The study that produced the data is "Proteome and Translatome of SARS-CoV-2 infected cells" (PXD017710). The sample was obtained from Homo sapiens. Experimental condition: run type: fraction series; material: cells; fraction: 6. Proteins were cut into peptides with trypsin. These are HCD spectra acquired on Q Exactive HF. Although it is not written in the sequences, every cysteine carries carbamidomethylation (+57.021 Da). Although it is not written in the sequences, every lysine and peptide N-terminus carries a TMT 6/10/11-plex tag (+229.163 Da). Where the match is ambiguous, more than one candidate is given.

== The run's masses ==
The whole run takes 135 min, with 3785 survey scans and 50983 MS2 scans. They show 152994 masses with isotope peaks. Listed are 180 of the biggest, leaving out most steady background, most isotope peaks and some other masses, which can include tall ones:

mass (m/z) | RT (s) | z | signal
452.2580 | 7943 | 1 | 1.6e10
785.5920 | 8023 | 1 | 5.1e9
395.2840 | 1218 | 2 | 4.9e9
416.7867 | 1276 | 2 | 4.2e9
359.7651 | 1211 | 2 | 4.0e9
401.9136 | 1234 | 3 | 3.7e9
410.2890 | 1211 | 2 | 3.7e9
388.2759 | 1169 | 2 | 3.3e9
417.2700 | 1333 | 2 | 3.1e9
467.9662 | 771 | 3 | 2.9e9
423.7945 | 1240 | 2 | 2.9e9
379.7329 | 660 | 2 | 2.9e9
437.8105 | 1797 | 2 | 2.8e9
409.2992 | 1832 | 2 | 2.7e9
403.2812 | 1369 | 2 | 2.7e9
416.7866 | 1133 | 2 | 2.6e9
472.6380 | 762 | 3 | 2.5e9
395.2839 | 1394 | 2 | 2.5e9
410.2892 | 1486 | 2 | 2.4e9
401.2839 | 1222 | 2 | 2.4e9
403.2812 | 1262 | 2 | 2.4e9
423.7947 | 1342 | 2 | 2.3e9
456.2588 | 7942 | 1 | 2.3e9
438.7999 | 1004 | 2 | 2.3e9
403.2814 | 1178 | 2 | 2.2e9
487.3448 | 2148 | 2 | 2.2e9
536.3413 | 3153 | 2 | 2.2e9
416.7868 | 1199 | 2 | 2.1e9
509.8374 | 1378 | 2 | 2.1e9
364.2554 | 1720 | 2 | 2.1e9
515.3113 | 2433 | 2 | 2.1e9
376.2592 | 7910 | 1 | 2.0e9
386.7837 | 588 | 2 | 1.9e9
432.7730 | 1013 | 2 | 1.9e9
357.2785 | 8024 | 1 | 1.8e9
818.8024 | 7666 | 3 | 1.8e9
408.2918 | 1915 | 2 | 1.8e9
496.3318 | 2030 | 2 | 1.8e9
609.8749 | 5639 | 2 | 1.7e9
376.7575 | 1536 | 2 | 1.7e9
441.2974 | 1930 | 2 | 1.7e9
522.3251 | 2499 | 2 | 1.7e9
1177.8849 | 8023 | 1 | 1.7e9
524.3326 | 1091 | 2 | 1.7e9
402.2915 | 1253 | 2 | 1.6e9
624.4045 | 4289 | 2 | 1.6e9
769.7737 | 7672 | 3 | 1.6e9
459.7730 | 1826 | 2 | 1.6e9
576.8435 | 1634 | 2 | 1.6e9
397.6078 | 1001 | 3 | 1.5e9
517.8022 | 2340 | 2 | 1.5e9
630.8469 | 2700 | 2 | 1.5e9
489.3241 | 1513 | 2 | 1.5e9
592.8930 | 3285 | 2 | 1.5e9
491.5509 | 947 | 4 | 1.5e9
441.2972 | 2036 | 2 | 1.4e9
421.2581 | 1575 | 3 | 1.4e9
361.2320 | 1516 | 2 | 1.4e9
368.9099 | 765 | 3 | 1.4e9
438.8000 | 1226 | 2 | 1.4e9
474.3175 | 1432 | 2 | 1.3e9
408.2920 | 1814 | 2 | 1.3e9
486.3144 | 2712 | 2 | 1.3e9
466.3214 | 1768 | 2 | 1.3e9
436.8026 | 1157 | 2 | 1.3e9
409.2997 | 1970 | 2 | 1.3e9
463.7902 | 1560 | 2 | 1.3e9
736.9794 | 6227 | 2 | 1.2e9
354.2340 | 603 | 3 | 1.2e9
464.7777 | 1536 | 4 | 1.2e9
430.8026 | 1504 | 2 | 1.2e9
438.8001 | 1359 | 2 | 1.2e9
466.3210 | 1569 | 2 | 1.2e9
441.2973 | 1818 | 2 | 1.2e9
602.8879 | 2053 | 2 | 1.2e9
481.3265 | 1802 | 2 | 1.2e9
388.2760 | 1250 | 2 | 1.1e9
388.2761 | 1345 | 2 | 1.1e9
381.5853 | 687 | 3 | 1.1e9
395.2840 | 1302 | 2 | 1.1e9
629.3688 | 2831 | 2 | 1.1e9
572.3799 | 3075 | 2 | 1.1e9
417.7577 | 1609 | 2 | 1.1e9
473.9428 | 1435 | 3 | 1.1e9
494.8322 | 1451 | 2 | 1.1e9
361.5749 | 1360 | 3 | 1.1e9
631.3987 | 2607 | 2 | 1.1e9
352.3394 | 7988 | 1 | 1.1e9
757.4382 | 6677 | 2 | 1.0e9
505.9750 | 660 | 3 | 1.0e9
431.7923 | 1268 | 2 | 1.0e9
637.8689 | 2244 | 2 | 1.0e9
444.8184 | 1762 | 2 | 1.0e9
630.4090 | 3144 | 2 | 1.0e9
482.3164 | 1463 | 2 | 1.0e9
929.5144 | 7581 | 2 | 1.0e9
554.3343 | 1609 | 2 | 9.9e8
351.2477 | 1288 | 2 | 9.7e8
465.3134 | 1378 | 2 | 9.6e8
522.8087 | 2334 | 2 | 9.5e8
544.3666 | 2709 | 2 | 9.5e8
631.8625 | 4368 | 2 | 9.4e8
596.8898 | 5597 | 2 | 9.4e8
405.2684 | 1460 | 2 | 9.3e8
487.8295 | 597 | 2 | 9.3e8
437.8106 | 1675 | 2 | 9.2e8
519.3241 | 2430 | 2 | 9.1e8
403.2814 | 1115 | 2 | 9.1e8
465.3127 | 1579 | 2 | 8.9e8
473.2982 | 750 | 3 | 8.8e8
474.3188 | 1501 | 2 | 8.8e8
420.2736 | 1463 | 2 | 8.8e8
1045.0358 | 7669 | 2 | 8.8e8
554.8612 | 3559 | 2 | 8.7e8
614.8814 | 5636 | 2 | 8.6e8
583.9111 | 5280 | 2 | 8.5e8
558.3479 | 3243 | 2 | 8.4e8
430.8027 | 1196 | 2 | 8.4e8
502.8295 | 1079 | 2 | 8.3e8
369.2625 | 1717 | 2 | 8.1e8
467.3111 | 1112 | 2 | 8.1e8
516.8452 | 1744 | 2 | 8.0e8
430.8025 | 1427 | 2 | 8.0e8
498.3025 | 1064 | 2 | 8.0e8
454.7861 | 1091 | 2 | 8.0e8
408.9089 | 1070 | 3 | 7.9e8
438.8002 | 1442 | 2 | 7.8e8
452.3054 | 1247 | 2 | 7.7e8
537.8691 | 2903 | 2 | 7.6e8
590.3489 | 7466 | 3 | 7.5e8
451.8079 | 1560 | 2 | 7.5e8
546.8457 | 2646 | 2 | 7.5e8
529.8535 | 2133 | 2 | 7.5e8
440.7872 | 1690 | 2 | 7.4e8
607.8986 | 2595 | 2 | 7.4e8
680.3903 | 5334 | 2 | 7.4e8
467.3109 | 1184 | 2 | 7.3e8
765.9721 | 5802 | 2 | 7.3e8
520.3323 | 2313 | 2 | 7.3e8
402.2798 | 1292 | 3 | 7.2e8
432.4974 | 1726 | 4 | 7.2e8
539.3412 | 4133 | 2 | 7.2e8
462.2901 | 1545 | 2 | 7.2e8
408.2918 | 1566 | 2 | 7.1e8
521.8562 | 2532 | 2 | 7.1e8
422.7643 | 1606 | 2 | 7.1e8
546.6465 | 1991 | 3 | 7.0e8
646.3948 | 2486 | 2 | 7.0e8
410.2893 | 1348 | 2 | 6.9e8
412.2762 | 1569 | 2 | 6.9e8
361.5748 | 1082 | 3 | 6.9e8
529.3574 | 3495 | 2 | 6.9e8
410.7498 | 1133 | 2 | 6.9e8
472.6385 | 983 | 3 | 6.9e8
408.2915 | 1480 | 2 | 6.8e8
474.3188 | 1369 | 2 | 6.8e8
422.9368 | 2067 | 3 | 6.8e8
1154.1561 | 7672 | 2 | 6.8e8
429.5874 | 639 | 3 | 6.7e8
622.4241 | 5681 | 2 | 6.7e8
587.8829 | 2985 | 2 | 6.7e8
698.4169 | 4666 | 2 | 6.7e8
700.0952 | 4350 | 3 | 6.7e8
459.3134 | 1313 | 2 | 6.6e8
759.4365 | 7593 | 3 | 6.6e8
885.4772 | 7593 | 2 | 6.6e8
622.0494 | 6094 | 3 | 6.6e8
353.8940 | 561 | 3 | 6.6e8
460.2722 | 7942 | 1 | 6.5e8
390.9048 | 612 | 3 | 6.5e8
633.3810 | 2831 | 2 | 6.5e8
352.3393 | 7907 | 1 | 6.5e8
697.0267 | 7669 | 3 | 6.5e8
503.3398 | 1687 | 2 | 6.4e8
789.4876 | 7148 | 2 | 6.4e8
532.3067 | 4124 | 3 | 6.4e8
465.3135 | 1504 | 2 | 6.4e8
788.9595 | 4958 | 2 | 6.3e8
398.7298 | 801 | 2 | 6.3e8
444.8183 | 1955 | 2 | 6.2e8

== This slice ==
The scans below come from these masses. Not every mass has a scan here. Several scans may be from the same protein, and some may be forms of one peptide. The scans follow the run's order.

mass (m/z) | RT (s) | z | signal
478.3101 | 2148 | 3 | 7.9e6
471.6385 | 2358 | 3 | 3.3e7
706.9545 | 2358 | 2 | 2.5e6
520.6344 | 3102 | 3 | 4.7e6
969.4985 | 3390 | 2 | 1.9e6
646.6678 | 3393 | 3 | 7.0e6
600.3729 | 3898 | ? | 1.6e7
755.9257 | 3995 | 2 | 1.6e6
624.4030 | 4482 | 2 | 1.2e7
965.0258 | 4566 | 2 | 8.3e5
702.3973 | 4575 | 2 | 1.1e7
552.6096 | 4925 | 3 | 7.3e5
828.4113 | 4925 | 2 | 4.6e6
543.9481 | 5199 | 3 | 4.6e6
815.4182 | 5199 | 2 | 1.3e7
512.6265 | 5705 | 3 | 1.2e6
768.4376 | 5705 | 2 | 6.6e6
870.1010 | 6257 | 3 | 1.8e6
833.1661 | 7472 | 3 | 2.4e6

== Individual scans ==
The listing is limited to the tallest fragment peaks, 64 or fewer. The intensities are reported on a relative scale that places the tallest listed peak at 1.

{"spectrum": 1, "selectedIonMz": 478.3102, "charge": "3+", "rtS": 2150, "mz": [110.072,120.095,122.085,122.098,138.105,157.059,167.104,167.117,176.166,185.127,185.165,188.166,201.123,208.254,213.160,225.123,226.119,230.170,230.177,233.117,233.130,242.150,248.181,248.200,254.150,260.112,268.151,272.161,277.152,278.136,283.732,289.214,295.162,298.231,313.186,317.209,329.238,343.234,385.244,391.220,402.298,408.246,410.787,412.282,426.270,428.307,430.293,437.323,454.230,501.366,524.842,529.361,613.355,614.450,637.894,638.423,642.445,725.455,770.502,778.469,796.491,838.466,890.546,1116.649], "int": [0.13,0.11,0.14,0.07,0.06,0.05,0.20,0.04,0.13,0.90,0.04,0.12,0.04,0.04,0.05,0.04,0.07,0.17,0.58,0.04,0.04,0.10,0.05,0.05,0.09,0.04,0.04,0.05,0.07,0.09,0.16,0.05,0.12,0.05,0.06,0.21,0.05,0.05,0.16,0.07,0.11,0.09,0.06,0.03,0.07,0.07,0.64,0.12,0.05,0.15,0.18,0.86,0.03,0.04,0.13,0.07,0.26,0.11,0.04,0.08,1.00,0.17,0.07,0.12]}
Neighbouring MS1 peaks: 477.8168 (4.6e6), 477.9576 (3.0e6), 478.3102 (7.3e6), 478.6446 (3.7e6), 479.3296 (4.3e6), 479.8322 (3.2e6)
Matched peaks: none made
Peptide call: no peptide assigned

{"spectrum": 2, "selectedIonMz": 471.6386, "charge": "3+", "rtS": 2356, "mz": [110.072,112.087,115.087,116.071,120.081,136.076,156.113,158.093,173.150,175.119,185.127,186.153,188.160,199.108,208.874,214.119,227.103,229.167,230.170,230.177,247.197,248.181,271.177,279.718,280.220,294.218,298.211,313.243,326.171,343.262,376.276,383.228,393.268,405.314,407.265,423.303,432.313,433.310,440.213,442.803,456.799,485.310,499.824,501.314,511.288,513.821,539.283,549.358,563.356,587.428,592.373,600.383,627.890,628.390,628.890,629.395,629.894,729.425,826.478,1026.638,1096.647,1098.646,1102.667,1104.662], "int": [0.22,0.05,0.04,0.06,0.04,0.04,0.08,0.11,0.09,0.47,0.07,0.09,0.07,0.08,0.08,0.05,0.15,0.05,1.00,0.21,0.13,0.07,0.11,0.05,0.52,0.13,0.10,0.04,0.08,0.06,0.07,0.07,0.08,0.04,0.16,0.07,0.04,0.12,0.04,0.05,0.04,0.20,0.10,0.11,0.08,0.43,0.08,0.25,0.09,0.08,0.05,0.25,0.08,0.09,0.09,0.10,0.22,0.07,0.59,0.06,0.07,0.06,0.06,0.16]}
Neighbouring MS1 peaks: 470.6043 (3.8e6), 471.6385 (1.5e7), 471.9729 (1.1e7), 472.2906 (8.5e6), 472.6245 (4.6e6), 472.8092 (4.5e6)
Matched peaks: y1 175.119, y5 501.314, y6 600.383, y7 729.425, y8 826.478, b1 587.428, b1(2+) 294.218, b3(2+) 407.265, b4(2+) 456.799, b5(2+) 485.310, b6 1026.638, b6(2+) 513.821, b7(2+) 563.356, y1-NH3 158.093, y2-NH3 271.177, VGG internal 214.119, PEV internal 326.171, PEVGG internal 440.213, PEVGGV internal 539.283, imm R-NH3 112.087, whole tag 230.170
Peptide call: KPEVGGVIR [0.99]
Source protein: Large ribosomal subunit protein uL11m (MRPL11, Q9Y3B7)

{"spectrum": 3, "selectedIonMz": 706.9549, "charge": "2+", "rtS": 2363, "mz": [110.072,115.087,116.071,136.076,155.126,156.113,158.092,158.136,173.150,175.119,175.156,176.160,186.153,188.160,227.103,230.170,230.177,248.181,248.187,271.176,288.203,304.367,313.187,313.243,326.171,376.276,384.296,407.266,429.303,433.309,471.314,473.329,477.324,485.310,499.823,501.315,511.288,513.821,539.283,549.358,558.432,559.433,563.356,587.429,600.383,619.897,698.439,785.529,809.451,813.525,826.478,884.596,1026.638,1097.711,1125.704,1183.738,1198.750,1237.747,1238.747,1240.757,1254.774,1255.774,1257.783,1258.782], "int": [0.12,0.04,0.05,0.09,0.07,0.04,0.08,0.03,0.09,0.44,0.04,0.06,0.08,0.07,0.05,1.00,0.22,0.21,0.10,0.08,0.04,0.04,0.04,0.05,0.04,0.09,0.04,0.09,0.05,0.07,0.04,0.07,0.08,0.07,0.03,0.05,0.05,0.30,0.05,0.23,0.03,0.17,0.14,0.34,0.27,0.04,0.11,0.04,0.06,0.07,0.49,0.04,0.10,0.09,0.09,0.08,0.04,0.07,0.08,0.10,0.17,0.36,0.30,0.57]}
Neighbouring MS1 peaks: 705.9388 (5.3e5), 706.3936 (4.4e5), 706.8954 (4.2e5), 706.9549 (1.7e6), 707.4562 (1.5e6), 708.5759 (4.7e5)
Same neutral mass as scan 2, in a different charge state and at about the same time. The peaks in common include scan 2's b5(2+), b6, b6(2+), b7(2+), y1, y5, y6 and y8.
Matched peaks: y1 175.119, y2 288.203, y5 501.315, y6 600.383, y8 826.478, b1 587.429, b3 813.525, b5(2+) 485.310, b6 1026.638, b6(2+) 513.821, b7 1125.704, b7(2+) 563.356, b8(2+) 619.897, y1-NH3 158.092, y2-NH3 271.176, y8-NH3 809.451, a1 559.433, a3 785.529, a7 1097.711, precursor-NH3(2+) 698.439, VGGV internal 313.187, PEV internal 326.171, PEVGGV internal 539.283, whole tag 230.170
Peptide call: KPEVGGVIR [0.99]
Source protein: Large ribosomal subunit protein uL11m (MRPL11, Q9Y3B7)

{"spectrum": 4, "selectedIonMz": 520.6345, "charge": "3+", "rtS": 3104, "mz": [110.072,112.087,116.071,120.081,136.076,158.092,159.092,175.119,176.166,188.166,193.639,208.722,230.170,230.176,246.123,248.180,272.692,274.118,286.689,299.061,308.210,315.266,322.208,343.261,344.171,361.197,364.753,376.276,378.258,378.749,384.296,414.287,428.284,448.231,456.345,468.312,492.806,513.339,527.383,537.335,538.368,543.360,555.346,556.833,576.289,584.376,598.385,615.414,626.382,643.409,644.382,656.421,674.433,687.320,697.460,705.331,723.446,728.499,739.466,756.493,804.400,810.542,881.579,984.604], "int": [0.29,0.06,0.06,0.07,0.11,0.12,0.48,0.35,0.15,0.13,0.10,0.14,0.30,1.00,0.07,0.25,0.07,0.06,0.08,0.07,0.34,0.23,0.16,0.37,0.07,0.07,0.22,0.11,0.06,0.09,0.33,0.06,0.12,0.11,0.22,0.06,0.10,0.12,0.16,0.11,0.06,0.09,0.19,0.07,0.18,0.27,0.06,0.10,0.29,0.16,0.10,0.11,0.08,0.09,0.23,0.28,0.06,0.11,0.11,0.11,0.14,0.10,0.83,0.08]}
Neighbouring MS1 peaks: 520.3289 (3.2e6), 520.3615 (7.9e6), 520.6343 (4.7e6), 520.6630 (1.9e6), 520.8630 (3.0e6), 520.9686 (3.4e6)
Matched peaks: y1 175.119, y2 361.197, y3 448.231, y4 576.289, y5 705.331, y6 804.400, b1(2+) 193.639, b3(2+) 286.689, b4 643.409, b4(2+) 322.208, b5 756.493, b5(2+) 378.749, b6(2+) 428.284, b7 984.604, b7(2+) 492.806, b8(2+) 556.833, y1-NH3 158.092, y2-NH3 344.171, y5-H2O 687.320, b2-NH3 468.312, b3-NH3 555.346, b4-NH3 626.382, b5-NH3 739.466, a4 615.414, a5 728.499, imm R-NH3 112.087, imm W 159.092, whole tag 230.170
Peptide call: RVSAIVEQSWR [0.99]
Source protein: Ubiquitin-conjugating enzyme E2 A (UBE2A, P49459)

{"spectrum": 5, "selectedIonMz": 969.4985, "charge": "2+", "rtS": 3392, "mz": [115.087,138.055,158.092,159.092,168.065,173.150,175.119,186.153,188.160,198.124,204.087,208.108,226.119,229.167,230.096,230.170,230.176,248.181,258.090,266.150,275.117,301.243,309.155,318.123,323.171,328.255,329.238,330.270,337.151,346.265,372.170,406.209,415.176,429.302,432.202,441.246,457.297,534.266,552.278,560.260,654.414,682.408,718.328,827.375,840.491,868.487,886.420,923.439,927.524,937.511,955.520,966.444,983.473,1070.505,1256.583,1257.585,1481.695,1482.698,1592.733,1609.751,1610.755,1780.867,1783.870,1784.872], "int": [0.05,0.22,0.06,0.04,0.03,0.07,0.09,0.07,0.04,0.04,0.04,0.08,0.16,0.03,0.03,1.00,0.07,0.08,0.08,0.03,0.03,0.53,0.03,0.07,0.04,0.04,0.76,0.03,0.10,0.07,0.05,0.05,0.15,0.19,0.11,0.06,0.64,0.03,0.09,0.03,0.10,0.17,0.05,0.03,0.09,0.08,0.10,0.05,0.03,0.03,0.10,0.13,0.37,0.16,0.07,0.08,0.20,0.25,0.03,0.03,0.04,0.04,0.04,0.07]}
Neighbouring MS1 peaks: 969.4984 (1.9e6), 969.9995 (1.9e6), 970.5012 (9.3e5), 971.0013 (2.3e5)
Matched peaks: y1 175.119, y3 432.202, y4 560.260, y6 718.328, y8 886.420, y9 983.473, y10 1070.505, y11 1256.583, y13 1481.695, y14 1609.751, b1 329.238, b2 457.297, b4 682.408, b5 868.487, b6 955.520, y1-NH3 158.092, y2-NH3 318.123, y3-NH3 415.176, y9-NH3 966.444, y14-NH3 1592.733, b6-H2O 937.511, a1 301.243, a2 429.302, a4 654.414, a5 840.491, a6 927.524, QP-CO internal 198.124, QP internal 226.119, PC-CO internal 230.096, PC internal 258.090, PPA internal 266.150, PPAG internal 323.171, PPAGTQ internal 552.278, imm W 159.092, whole tag 230.170, y11+i 1257.585, y13+i 1482.698, y14+i 1610.755
Peptide call: VQPQWSPPAGTQPCR [0.99]
Source protein: Cysteine--tRNA ligase, cytoplasmic (CARS1, P49589)

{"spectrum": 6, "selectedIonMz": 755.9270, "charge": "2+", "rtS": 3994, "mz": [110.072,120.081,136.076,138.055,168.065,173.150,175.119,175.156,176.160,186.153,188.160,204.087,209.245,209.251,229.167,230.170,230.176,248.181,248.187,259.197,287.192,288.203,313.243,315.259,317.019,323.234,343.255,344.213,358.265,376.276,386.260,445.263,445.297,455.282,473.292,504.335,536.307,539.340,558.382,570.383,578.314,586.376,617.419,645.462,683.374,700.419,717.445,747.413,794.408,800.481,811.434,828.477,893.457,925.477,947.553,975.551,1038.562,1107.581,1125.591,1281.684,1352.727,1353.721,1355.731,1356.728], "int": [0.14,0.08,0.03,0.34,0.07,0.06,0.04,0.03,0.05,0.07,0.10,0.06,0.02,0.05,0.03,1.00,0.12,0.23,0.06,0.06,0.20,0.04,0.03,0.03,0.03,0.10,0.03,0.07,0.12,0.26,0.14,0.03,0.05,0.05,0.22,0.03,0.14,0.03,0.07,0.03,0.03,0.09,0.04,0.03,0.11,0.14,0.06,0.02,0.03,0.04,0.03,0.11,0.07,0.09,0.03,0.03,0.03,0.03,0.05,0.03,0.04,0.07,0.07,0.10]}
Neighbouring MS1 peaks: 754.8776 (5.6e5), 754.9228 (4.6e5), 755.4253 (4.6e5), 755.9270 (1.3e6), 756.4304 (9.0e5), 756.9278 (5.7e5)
Matched peaks: y1 376.276, y2 536.307, y3 683.374, y4 811.434, y5 925.477, y6 1038.562, y7 1125.591, b1 287.192, b2 386.260, b3 473.292, b4 586.376, b5 700.419, b6 828.477, b7 975.551, y4-NH3 794.408, y7-H2O 1107.581, b3-H2O 455.282, a1 259.197, a2 358.265, a3 445.297, a4 558.382, a6 800.481, a7 947.553, precursor-NH3(2+) 747.413, imm F 120.081, whole tag 230.170
Peptide call: GVSINQFCK [0.99]
Source protein: Large ribosomal subunit protein uL11m (MRPL11, Q9Y3B7)

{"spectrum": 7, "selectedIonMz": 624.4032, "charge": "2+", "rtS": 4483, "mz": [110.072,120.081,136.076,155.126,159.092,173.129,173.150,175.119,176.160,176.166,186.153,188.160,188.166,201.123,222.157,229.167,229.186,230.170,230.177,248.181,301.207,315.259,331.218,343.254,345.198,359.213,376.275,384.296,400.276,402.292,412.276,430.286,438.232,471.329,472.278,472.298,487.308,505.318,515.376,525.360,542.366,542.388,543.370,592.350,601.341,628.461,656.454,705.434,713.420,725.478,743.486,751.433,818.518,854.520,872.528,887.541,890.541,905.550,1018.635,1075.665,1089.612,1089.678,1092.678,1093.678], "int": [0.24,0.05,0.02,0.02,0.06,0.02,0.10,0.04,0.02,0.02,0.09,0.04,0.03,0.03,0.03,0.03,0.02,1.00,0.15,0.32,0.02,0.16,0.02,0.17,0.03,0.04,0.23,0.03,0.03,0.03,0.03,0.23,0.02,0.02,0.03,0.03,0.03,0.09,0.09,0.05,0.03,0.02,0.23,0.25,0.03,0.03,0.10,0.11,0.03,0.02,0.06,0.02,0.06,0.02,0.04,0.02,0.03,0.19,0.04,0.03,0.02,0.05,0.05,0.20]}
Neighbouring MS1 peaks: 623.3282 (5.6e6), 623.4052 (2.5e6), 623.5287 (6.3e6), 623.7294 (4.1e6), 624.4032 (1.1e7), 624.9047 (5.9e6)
Matched peaks: y1 376.275, y2 505.318, y3 592.350, y4 705.434, y5 818.518, y6 905.550, b1 343.254, b2 430.286, b3 543.370, b4 656.454, b5 743.486, b6 872.528, y2-H2O 487.308, y6-H2O 887.541, b2-H2O 412.276, b3-H2O 525.360, b5-H2O 725.478, b6-H2O 854.520, a1 315.259, a2 402.292, a3 515.376, a4 628.461, SL-CO internal 173.129, SL internal 201.123, whole tag 230.170
Peptide call: ISLISEK [0.65] / LSLLSEK [0.30]
These differ only by I and L, which have the same mass.
Source protein: Isoform 4 of Inhibitor of nuclear factor kappa-B kinase-interacting protein (IKBIP, Q70UQ0-4) (or a close relative)

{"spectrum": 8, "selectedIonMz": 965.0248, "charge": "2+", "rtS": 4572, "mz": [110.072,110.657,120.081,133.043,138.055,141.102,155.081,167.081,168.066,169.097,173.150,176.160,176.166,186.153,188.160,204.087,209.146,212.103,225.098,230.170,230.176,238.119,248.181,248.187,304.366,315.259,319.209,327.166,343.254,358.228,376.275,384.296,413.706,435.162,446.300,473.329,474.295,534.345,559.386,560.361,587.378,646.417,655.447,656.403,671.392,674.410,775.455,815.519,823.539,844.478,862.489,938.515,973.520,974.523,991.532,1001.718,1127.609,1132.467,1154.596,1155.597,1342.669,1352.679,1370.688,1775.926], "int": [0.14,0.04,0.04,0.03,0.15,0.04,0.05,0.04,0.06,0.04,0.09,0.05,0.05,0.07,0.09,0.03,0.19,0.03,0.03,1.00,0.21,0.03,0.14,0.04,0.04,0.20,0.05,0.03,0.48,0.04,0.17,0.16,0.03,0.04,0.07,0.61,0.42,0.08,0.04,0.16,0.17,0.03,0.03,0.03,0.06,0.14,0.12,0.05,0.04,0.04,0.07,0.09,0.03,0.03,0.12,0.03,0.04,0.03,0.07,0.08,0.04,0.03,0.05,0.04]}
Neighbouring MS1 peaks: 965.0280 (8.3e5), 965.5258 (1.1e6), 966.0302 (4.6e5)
Matched peaks: y1 376.275, y2 473.329, y3 560.361, y6 938.515, y10 1342.669, b1 343.254, b2 474.295, b3 587.378, b4 674.410, b5 775.455, b6 862.489, b7 991.532, b8 1154.596, y4-NH3 671.392, b4-H2O 656.403, b6-H2O 844.478, b7-H2O 973.520, a1 315.259, a2 446.300, a3 559.386, a4 646.417, whole tag 230.170, b7-H2O+i 974.523, b8+i 1155.597
Peptide call: LMLSTSEYSQSPK [0.99]
Source protein: TP53-binding protein 1 (TP53BP1, Q12888)

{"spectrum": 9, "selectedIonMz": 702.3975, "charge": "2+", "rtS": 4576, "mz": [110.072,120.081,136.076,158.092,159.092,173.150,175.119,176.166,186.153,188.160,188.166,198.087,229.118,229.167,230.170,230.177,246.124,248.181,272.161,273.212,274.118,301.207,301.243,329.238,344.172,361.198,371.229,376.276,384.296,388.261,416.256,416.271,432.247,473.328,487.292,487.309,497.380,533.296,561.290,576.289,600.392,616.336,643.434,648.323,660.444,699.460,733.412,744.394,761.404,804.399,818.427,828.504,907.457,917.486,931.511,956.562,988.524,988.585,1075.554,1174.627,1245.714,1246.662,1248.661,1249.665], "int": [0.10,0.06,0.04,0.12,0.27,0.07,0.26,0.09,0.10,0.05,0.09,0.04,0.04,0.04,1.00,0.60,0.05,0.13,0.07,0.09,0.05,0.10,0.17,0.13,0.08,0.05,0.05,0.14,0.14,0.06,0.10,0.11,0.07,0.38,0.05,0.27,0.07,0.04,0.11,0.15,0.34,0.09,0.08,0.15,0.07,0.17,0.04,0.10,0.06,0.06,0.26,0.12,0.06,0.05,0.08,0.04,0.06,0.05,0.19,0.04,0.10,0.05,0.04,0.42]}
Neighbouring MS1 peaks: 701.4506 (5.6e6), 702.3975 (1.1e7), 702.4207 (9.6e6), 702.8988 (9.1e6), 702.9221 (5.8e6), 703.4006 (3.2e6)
Compared with scan 4, the neutral mass is about 156.10 Da lighter. Recurring here: that scan's y1, y2, y4 and y6. Moved by the same mass: that scan's b4 to 487.309 (b3 here), b5 to 600.392 (b4 here), b7 to 828.504 (b6 here).
Matched peaks: y1 175.119, y2 361.198, y4 576.289, y6 804.399, y7 917.486, y8 988.524, y9 1075.554, b1 329.238, b2 416.271, b3 487.309, b4 600.392, b5 699.460, b6 828.504, b7 956.562, y1-NH3 158.092, y2-NH3 344.172, a1 301.243, SAI internal 272.161, SAIV internal 371.229, imm W 159.092, whole tag 230.170
Peptide call: VSAIVEQSWR [0.99]
Source protein: Ubiquitin-conjugating enzyme E2 A (UBE2A, P49459)

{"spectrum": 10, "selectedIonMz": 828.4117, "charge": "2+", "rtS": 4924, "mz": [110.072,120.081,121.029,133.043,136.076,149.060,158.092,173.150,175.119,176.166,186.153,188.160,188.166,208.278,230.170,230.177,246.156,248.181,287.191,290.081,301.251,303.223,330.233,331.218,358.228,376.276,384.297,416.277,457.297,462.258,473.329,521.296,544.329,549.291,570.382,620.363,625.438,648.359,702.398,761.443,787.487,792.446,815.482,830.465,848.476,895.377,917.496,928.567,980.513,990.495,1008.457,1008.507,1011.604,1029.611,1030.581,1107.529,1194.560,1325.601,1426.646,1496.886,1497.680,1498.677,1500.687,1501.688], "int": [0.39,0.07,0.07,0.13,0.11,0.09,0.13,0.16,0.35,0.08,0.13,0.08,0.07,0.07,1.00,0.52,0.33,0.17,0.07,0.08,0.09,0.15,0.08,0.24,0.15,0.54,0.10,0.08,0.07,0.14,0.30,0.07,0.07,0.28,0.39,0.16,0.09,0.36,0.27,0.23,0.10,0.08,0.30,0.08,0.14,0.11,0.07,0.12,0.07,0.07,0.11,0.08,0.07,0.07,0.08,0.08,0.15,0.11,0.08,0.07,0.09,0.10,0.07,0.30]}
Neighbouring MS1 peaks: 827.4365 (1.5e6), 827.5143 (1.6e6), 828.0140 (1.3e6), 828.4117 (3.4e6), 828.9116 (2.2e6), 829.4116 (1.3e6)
Matched peaks: y1 175.119, y2 246.156, y7 895.377, y8 1008.457, y9 1107.529, y10 1194.560, y11 1325.601, b1 331.218, b2 462.258, b3 549.291, b4 648.359, b5 761.443, b6 848.476, b7 1008.507, y1-NH3 158.092, b6-H2O 830.465, b7-H2O 990.495, a1 303.223, a3 521.296, a4 620.363, a7 980.513, imm C(cam) 133.043, whole tag 230.170
Peptide call: TMSVLSCICEAR [0.99]
Source protein: TP53-binding protein 1 (TP53BP1, Q12888)
Probable co-eluting peptide: SLNTGIITVQNYGSHVPPK (3+), giving y1 376.276, y2 473.329, b3 544.329, y3 570.382, b5 702.398, b6 815.482, b7 928.567, b8 1029.611

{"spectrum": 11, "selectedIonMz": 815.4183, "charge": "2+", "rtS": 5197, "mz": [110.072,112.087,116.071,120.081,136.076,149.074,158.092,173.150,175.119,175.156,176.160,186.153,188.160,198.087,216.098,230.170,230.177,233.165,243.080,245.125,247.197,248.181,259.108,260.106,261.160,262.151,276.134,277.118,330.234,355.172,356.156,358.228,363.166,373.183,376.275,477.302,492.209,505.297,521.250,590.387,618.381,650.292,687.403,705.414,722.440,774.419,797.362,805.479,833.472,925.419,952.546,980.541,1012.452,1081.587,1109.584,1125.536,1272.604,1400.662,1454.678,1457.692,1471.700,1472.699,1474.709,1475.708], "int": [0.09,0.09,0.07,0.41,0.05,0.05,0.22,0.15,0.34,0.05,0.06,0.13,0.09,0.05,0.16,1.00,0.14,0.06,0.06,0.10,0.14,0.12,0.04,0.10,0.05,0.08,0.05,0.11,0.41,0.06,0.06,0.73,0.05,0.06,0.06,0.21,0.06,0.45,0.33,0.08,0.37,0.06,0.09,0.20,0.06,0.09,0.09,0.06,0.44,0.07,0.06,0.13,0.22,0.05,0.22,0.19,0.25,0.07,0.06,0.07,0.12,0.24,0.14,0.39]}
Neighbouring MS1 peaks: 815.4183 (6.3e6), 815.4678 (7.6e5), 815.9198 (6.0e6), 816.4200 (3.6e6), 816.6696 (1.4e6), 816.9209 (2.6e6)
Matched peaks: y1 175.119, y2 262.151, y4 521.250, y5 650.292, y6 797.362, y7 925.419, y8 1012.452, y9 1125.536, y10 1272.604, b1 358.228, b2 505.297, b3 618.381, b4 705.414, b5 833.472, b6 980.541, b7 1109.584, y1-NH3 158.092, y2-NH3 245.125, y3-NH3 373.183, b4-H2O 687.403, a1 330.234, a2 477.302, a3 590.387, a5 805.479, a6 952.546, a7 1081.587, SQ-H2O internal 198.087, SQ internal 216.098, FL-CO internal 233.165, FE-H2O internal 259.108, MQ internal 260.106, FL internal 261.160, QF internal 276.134, FE internal 277.118, SQF internal 363.166, SQFE internal 492.209, imm R-NH3 112.087, imm F 120.081, whole tag 230.170
Peptide call: QFLSQFEMQSR [0.99]
Source protein: Cleavage and polyadenylation specificity factor subunit 6 (CPSF6, Q16630)

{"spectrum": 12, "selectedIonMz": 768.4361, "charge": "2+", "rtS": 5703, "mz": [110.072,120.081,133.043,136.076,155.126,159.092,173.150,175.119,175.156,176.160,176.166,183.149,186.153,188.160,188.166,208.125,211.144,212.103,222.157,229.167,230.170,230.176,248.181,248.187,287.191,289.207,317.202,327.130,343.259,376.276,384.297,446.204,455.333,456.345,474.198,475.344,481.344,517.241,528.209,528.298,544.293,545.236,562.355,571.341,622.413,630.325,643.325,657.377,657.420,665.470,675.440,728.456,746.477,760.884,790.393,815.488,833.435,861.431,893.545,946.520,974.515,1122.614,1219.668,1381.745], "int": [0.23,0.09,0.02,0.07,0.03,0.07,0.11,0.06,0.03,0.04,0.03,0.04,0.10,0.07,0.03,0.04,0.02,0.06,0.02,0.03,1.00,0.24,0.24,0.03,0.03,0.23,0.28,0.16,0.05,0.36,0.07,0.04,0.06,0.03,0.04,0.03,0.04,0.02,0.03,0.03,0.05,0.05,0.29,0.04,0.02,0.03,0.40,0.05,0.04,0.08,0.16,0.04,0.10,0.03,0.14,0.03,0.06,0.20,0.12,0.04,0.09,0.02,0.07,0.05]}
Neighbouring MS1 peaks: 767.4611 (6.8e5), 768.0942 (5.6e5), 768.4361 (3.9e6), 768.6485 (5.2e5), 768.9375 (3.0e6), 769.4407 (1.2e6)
Matched peaks: y1 376.276, y2 562.355, y3 675.440, y4 746.477, y5 893.545, y7 1122.614, y8 1219.668, b1 317.202, b3 528.298, b4 643.325, b5 790.393, b6 861.431, b7 974.515, a1 289.207, a6 833.435, a7 946.520, PN internal 212.103, PND internal 327.130, PNDF internal 474.198, PNDFA internal 545.236, imm F 120.081, imm W 159.092, whole tag 230.170
Peptide call: SPNDFALWK [0.99]
Source protein: Cysteine--tRNA ligase, cytoplasmic (CARS1, P49589)

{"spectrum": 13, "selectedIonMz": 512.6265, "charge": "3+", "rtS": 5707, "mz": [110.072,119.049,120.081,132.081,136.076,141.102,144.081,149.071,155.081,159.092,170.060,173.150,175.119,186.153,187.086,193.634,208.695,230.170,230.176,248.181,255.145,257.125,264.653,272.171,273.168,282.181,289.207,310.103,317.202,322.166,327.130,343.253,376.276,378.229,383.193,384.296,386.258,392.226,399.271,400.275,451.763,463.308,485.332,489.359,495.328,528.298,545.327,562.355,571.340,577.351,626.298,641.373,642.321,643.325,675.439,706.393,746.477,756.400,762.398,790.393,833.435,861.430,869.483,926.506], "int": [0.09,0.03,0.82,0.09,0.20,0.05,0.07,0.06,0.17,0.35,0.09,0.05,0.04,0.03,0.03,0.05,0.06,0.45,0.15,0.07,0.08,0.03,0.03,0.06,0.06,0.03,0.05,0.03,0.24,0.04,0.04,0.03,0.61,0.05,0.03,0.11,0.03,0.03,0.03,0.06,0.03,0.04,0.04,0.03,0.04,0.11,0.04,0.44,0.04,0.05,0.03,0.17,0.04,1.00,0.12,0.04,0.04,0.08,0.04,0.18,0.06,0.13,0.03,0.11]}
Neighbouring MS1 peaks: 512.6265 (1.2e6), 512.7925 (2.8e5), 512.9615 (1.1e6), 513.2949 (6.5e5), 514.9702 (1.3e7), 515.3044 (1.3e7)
The same neutral mass as scan 12, at another charge and at about the same time. The peaks in common include that scan's b3, b4, b5, b6, y1, y2, y3 and y4.
Matched peaks: y1 376.276, y2 562.355, y3 675.439, y4 746.477, b1 317.202, b3 528.298, b4 643.325, b5 790.393, b6 861.430, y2-NH3 545.327, y2-NH3(2+) 273.168, b4-NH3 626.298, a1 289.207, a2 386.258, a5 762.398, a6 833.435, PND internal 327.130, imm F 120.081, imm W 159.092, whole tag 230.170
Peptide call: SPNDFALWK [0.99]
Source protein: Cysteine--tRNA ligase, cytoplasmic (CARS1, P49589)

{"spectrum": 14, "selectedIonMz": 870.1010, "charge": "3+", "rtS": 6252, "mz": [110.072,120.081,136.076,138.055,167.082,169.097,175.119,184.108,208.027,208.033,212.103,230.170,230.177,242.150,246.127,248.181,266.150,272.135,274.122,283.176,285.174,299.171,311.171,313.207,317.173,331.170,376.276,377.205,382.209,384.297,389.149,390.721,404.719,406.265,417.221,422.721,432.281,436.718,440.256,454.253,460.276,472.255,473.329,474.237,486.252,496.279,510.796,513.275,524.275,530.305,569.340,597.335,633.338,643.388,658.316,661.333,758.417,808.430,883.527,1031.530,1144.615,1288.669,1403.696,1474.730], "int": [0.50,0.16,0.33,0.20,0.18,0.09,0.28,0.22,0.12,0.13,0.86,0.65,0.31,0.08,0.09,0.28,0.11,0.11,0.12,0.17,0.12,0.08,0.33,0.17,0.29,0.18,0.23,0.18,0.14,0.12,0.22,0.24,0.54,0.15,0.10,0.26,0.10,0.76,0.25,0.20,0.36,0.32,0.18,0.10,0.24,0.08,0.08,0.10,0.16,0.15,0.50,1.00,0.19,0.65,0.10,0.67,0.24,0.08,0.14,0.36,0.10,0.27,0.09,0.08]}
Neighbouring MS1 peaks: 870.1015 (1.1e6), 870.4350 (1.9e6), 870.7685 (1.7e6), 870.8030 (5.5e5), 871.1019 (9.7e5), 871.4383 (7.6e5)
Matched peaks: y1 175.119, y3 417.221, y4 530.305, y5 643.388, y6 758.417, y8 1031.530, y9 1144.615, y11 1288.669, y12 1403.696, y13 1474.730, b1 377.205, b2 524.275, b3 661.333, b3(2+) 331.170, b5(2+) 436.718, b6(2+) 486.252, y2-NH3 272.135, y4-NH3 513.275, b2-CH4SO 460.276, b3-CH4SO 597.335, b5-CH4SO 808.430, a2 496.279, a3 633.338, PNV internal 311.171, CLD internal 389.149, PNVY internal 474.237, imm H 110.072, imm F 120.081, imm Y 136.076, whole tag 230.170
Peptide call: M(ox)FHPNVYADGSICLDILQNR [0.99]
Source protein: Ubiquitin-conjugating enzyme E2 A (UBE2A, P49459) (or a close relative)

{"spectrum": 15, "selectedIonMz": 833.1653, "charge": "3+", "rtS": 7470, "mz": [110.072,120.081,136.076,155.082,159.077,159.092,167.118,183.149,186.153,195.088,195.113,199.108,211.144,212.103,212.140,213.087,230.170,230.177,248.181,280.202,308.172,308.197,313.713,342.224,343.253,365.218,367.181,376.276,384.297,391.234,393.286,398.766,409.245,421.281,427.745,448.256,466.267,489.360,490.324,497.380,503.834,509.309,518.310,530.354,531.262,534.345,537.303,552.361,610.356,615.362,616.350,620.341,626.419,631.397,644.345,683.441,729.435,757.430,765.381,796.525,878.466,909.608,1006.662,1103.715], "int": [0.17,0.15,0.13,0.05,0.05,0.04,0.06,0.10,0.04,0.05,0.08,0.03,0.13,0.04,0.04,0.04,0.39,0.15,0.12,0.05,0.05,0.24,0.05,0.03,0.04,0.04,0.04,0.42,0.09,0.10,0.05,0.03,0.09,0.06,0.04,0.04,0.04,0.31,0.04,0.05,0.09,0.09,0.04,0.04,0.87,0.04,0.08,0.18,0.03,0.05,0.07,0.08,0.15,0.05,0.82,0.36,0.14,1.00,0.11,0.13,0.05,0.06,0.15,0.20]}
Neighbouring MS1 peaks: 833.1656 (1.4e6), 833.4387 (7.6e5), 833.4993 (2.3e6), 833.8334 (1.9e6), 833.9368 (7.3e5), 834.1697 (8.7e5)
Matched peaks: y1 376.276, y2 489.360, y3 626.419, y3(2+) 313.713, y4 683.441, y4(2+) 342.224, y5 796.525, y5(2+) 398.766, y6 909.608, y7 1006.662, y7(2+) 503.834, y8 1103.715, y8(2+) 552.361, b3 531.262, b4 644.345, b5 757.430, a4 616.350, a5 729.435, TG internal 159.077, PP-CO internal 167.118, IP-CO internal 183.149, GH internal 195.088, PP internal 195.113, TP internal 199.108, IP internal 211.144, IGH internal 308.172, IPP internal 308.197, PPLT internal 409.245, IIPP internal 421.281, PPLTG internal 466.267, PLIGH internal 518.310, PPLTGA internal 537.303, PPLIGH internal 615.362, PLIGHL internal 631.397, imm H 110.072, whole tag 230.170
Peptide call: EGDIIPPLTGATPPLIGHLK [0.99]
Source protein: TP53-binding protein 1 (TP53BP1, Q12888)

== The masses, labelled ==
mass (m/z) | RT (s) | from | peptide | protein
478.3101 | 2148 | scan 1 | unassigned | -
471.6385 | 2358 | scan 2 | KPEVGGVIR | MRPL11
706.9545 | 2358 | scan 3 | KPEVGGVIR | MRPL11
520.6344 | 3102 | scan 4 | RVSAIVEQSWR | UBE2A
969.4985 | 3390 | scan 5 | VQPQWSPPAGTQPCR | CARS1
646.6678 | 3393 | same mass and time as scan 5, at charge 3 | VQPQWSPPAGTQPCR | CARS1
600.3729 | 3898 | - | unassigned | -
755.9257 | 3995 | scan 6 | GVSINQFCK | MRPL11
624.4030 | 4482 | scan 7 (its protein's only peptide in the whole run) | ISLISEK (I or L uncertain) | IKBIP (or a close relative) (rests on one peptide)
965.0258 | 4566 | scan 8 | LMLSTSEYSQSPK | TP53BP1
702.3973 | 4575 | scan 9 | VSAIVEQSWR | UBE2A
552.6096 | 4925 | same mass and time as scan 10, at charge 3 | TMSVLSCICEAR | TP53BP1
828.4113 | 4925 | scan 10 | TMSVLSCICEAR | TP53BP1
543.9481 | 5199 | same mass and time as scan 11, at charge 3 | QFLSQFEMQSR | CPSF6
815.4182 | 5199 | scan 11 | QFLSQFEMQSR | CPSF6
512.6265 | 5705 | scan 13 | SPNDFALWK | CARS1
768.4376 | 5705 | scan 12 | SPNDFALWK | CARS1
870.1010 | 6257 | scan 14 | M(ox)FHPNVYADGSICLDILQNR | UBE2A (or a close relative)
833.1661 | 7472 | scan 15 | EGDIIPPLTGATPPLIGHLK | TP53BP1

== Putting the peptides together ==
- Scans 2, 3 and 6: 2 peptides of Large ribosomal subunit protein uL11m (MRPL11, Q9Y3B7). These scans cover residues 13-21 and 43-51 of its 192 residues.
- Scans 4, 9 and 14: 3 peptides of Ubiquitin-conjugating enzyme E2 A (UBE2A, P49459). These scans cover residues 76-95 and 140-150 of its 152 residues. 1 of the peptides could also come from a close relative.
- Scans 5, 12 and 13: 2 peptides of Cysteine--tRNA ligase, cytoplasmic (CARS1, P49589). These scans cover residues 14-28 and 316-324 of its 748 residues.
- Scans 8, 10 and 15: 3 peptides of TP53-binding protein 1 (TP53BP1, Q12888). These scans cover residues 515-527, 911-930 and 1032-1043 of its 1972 residues.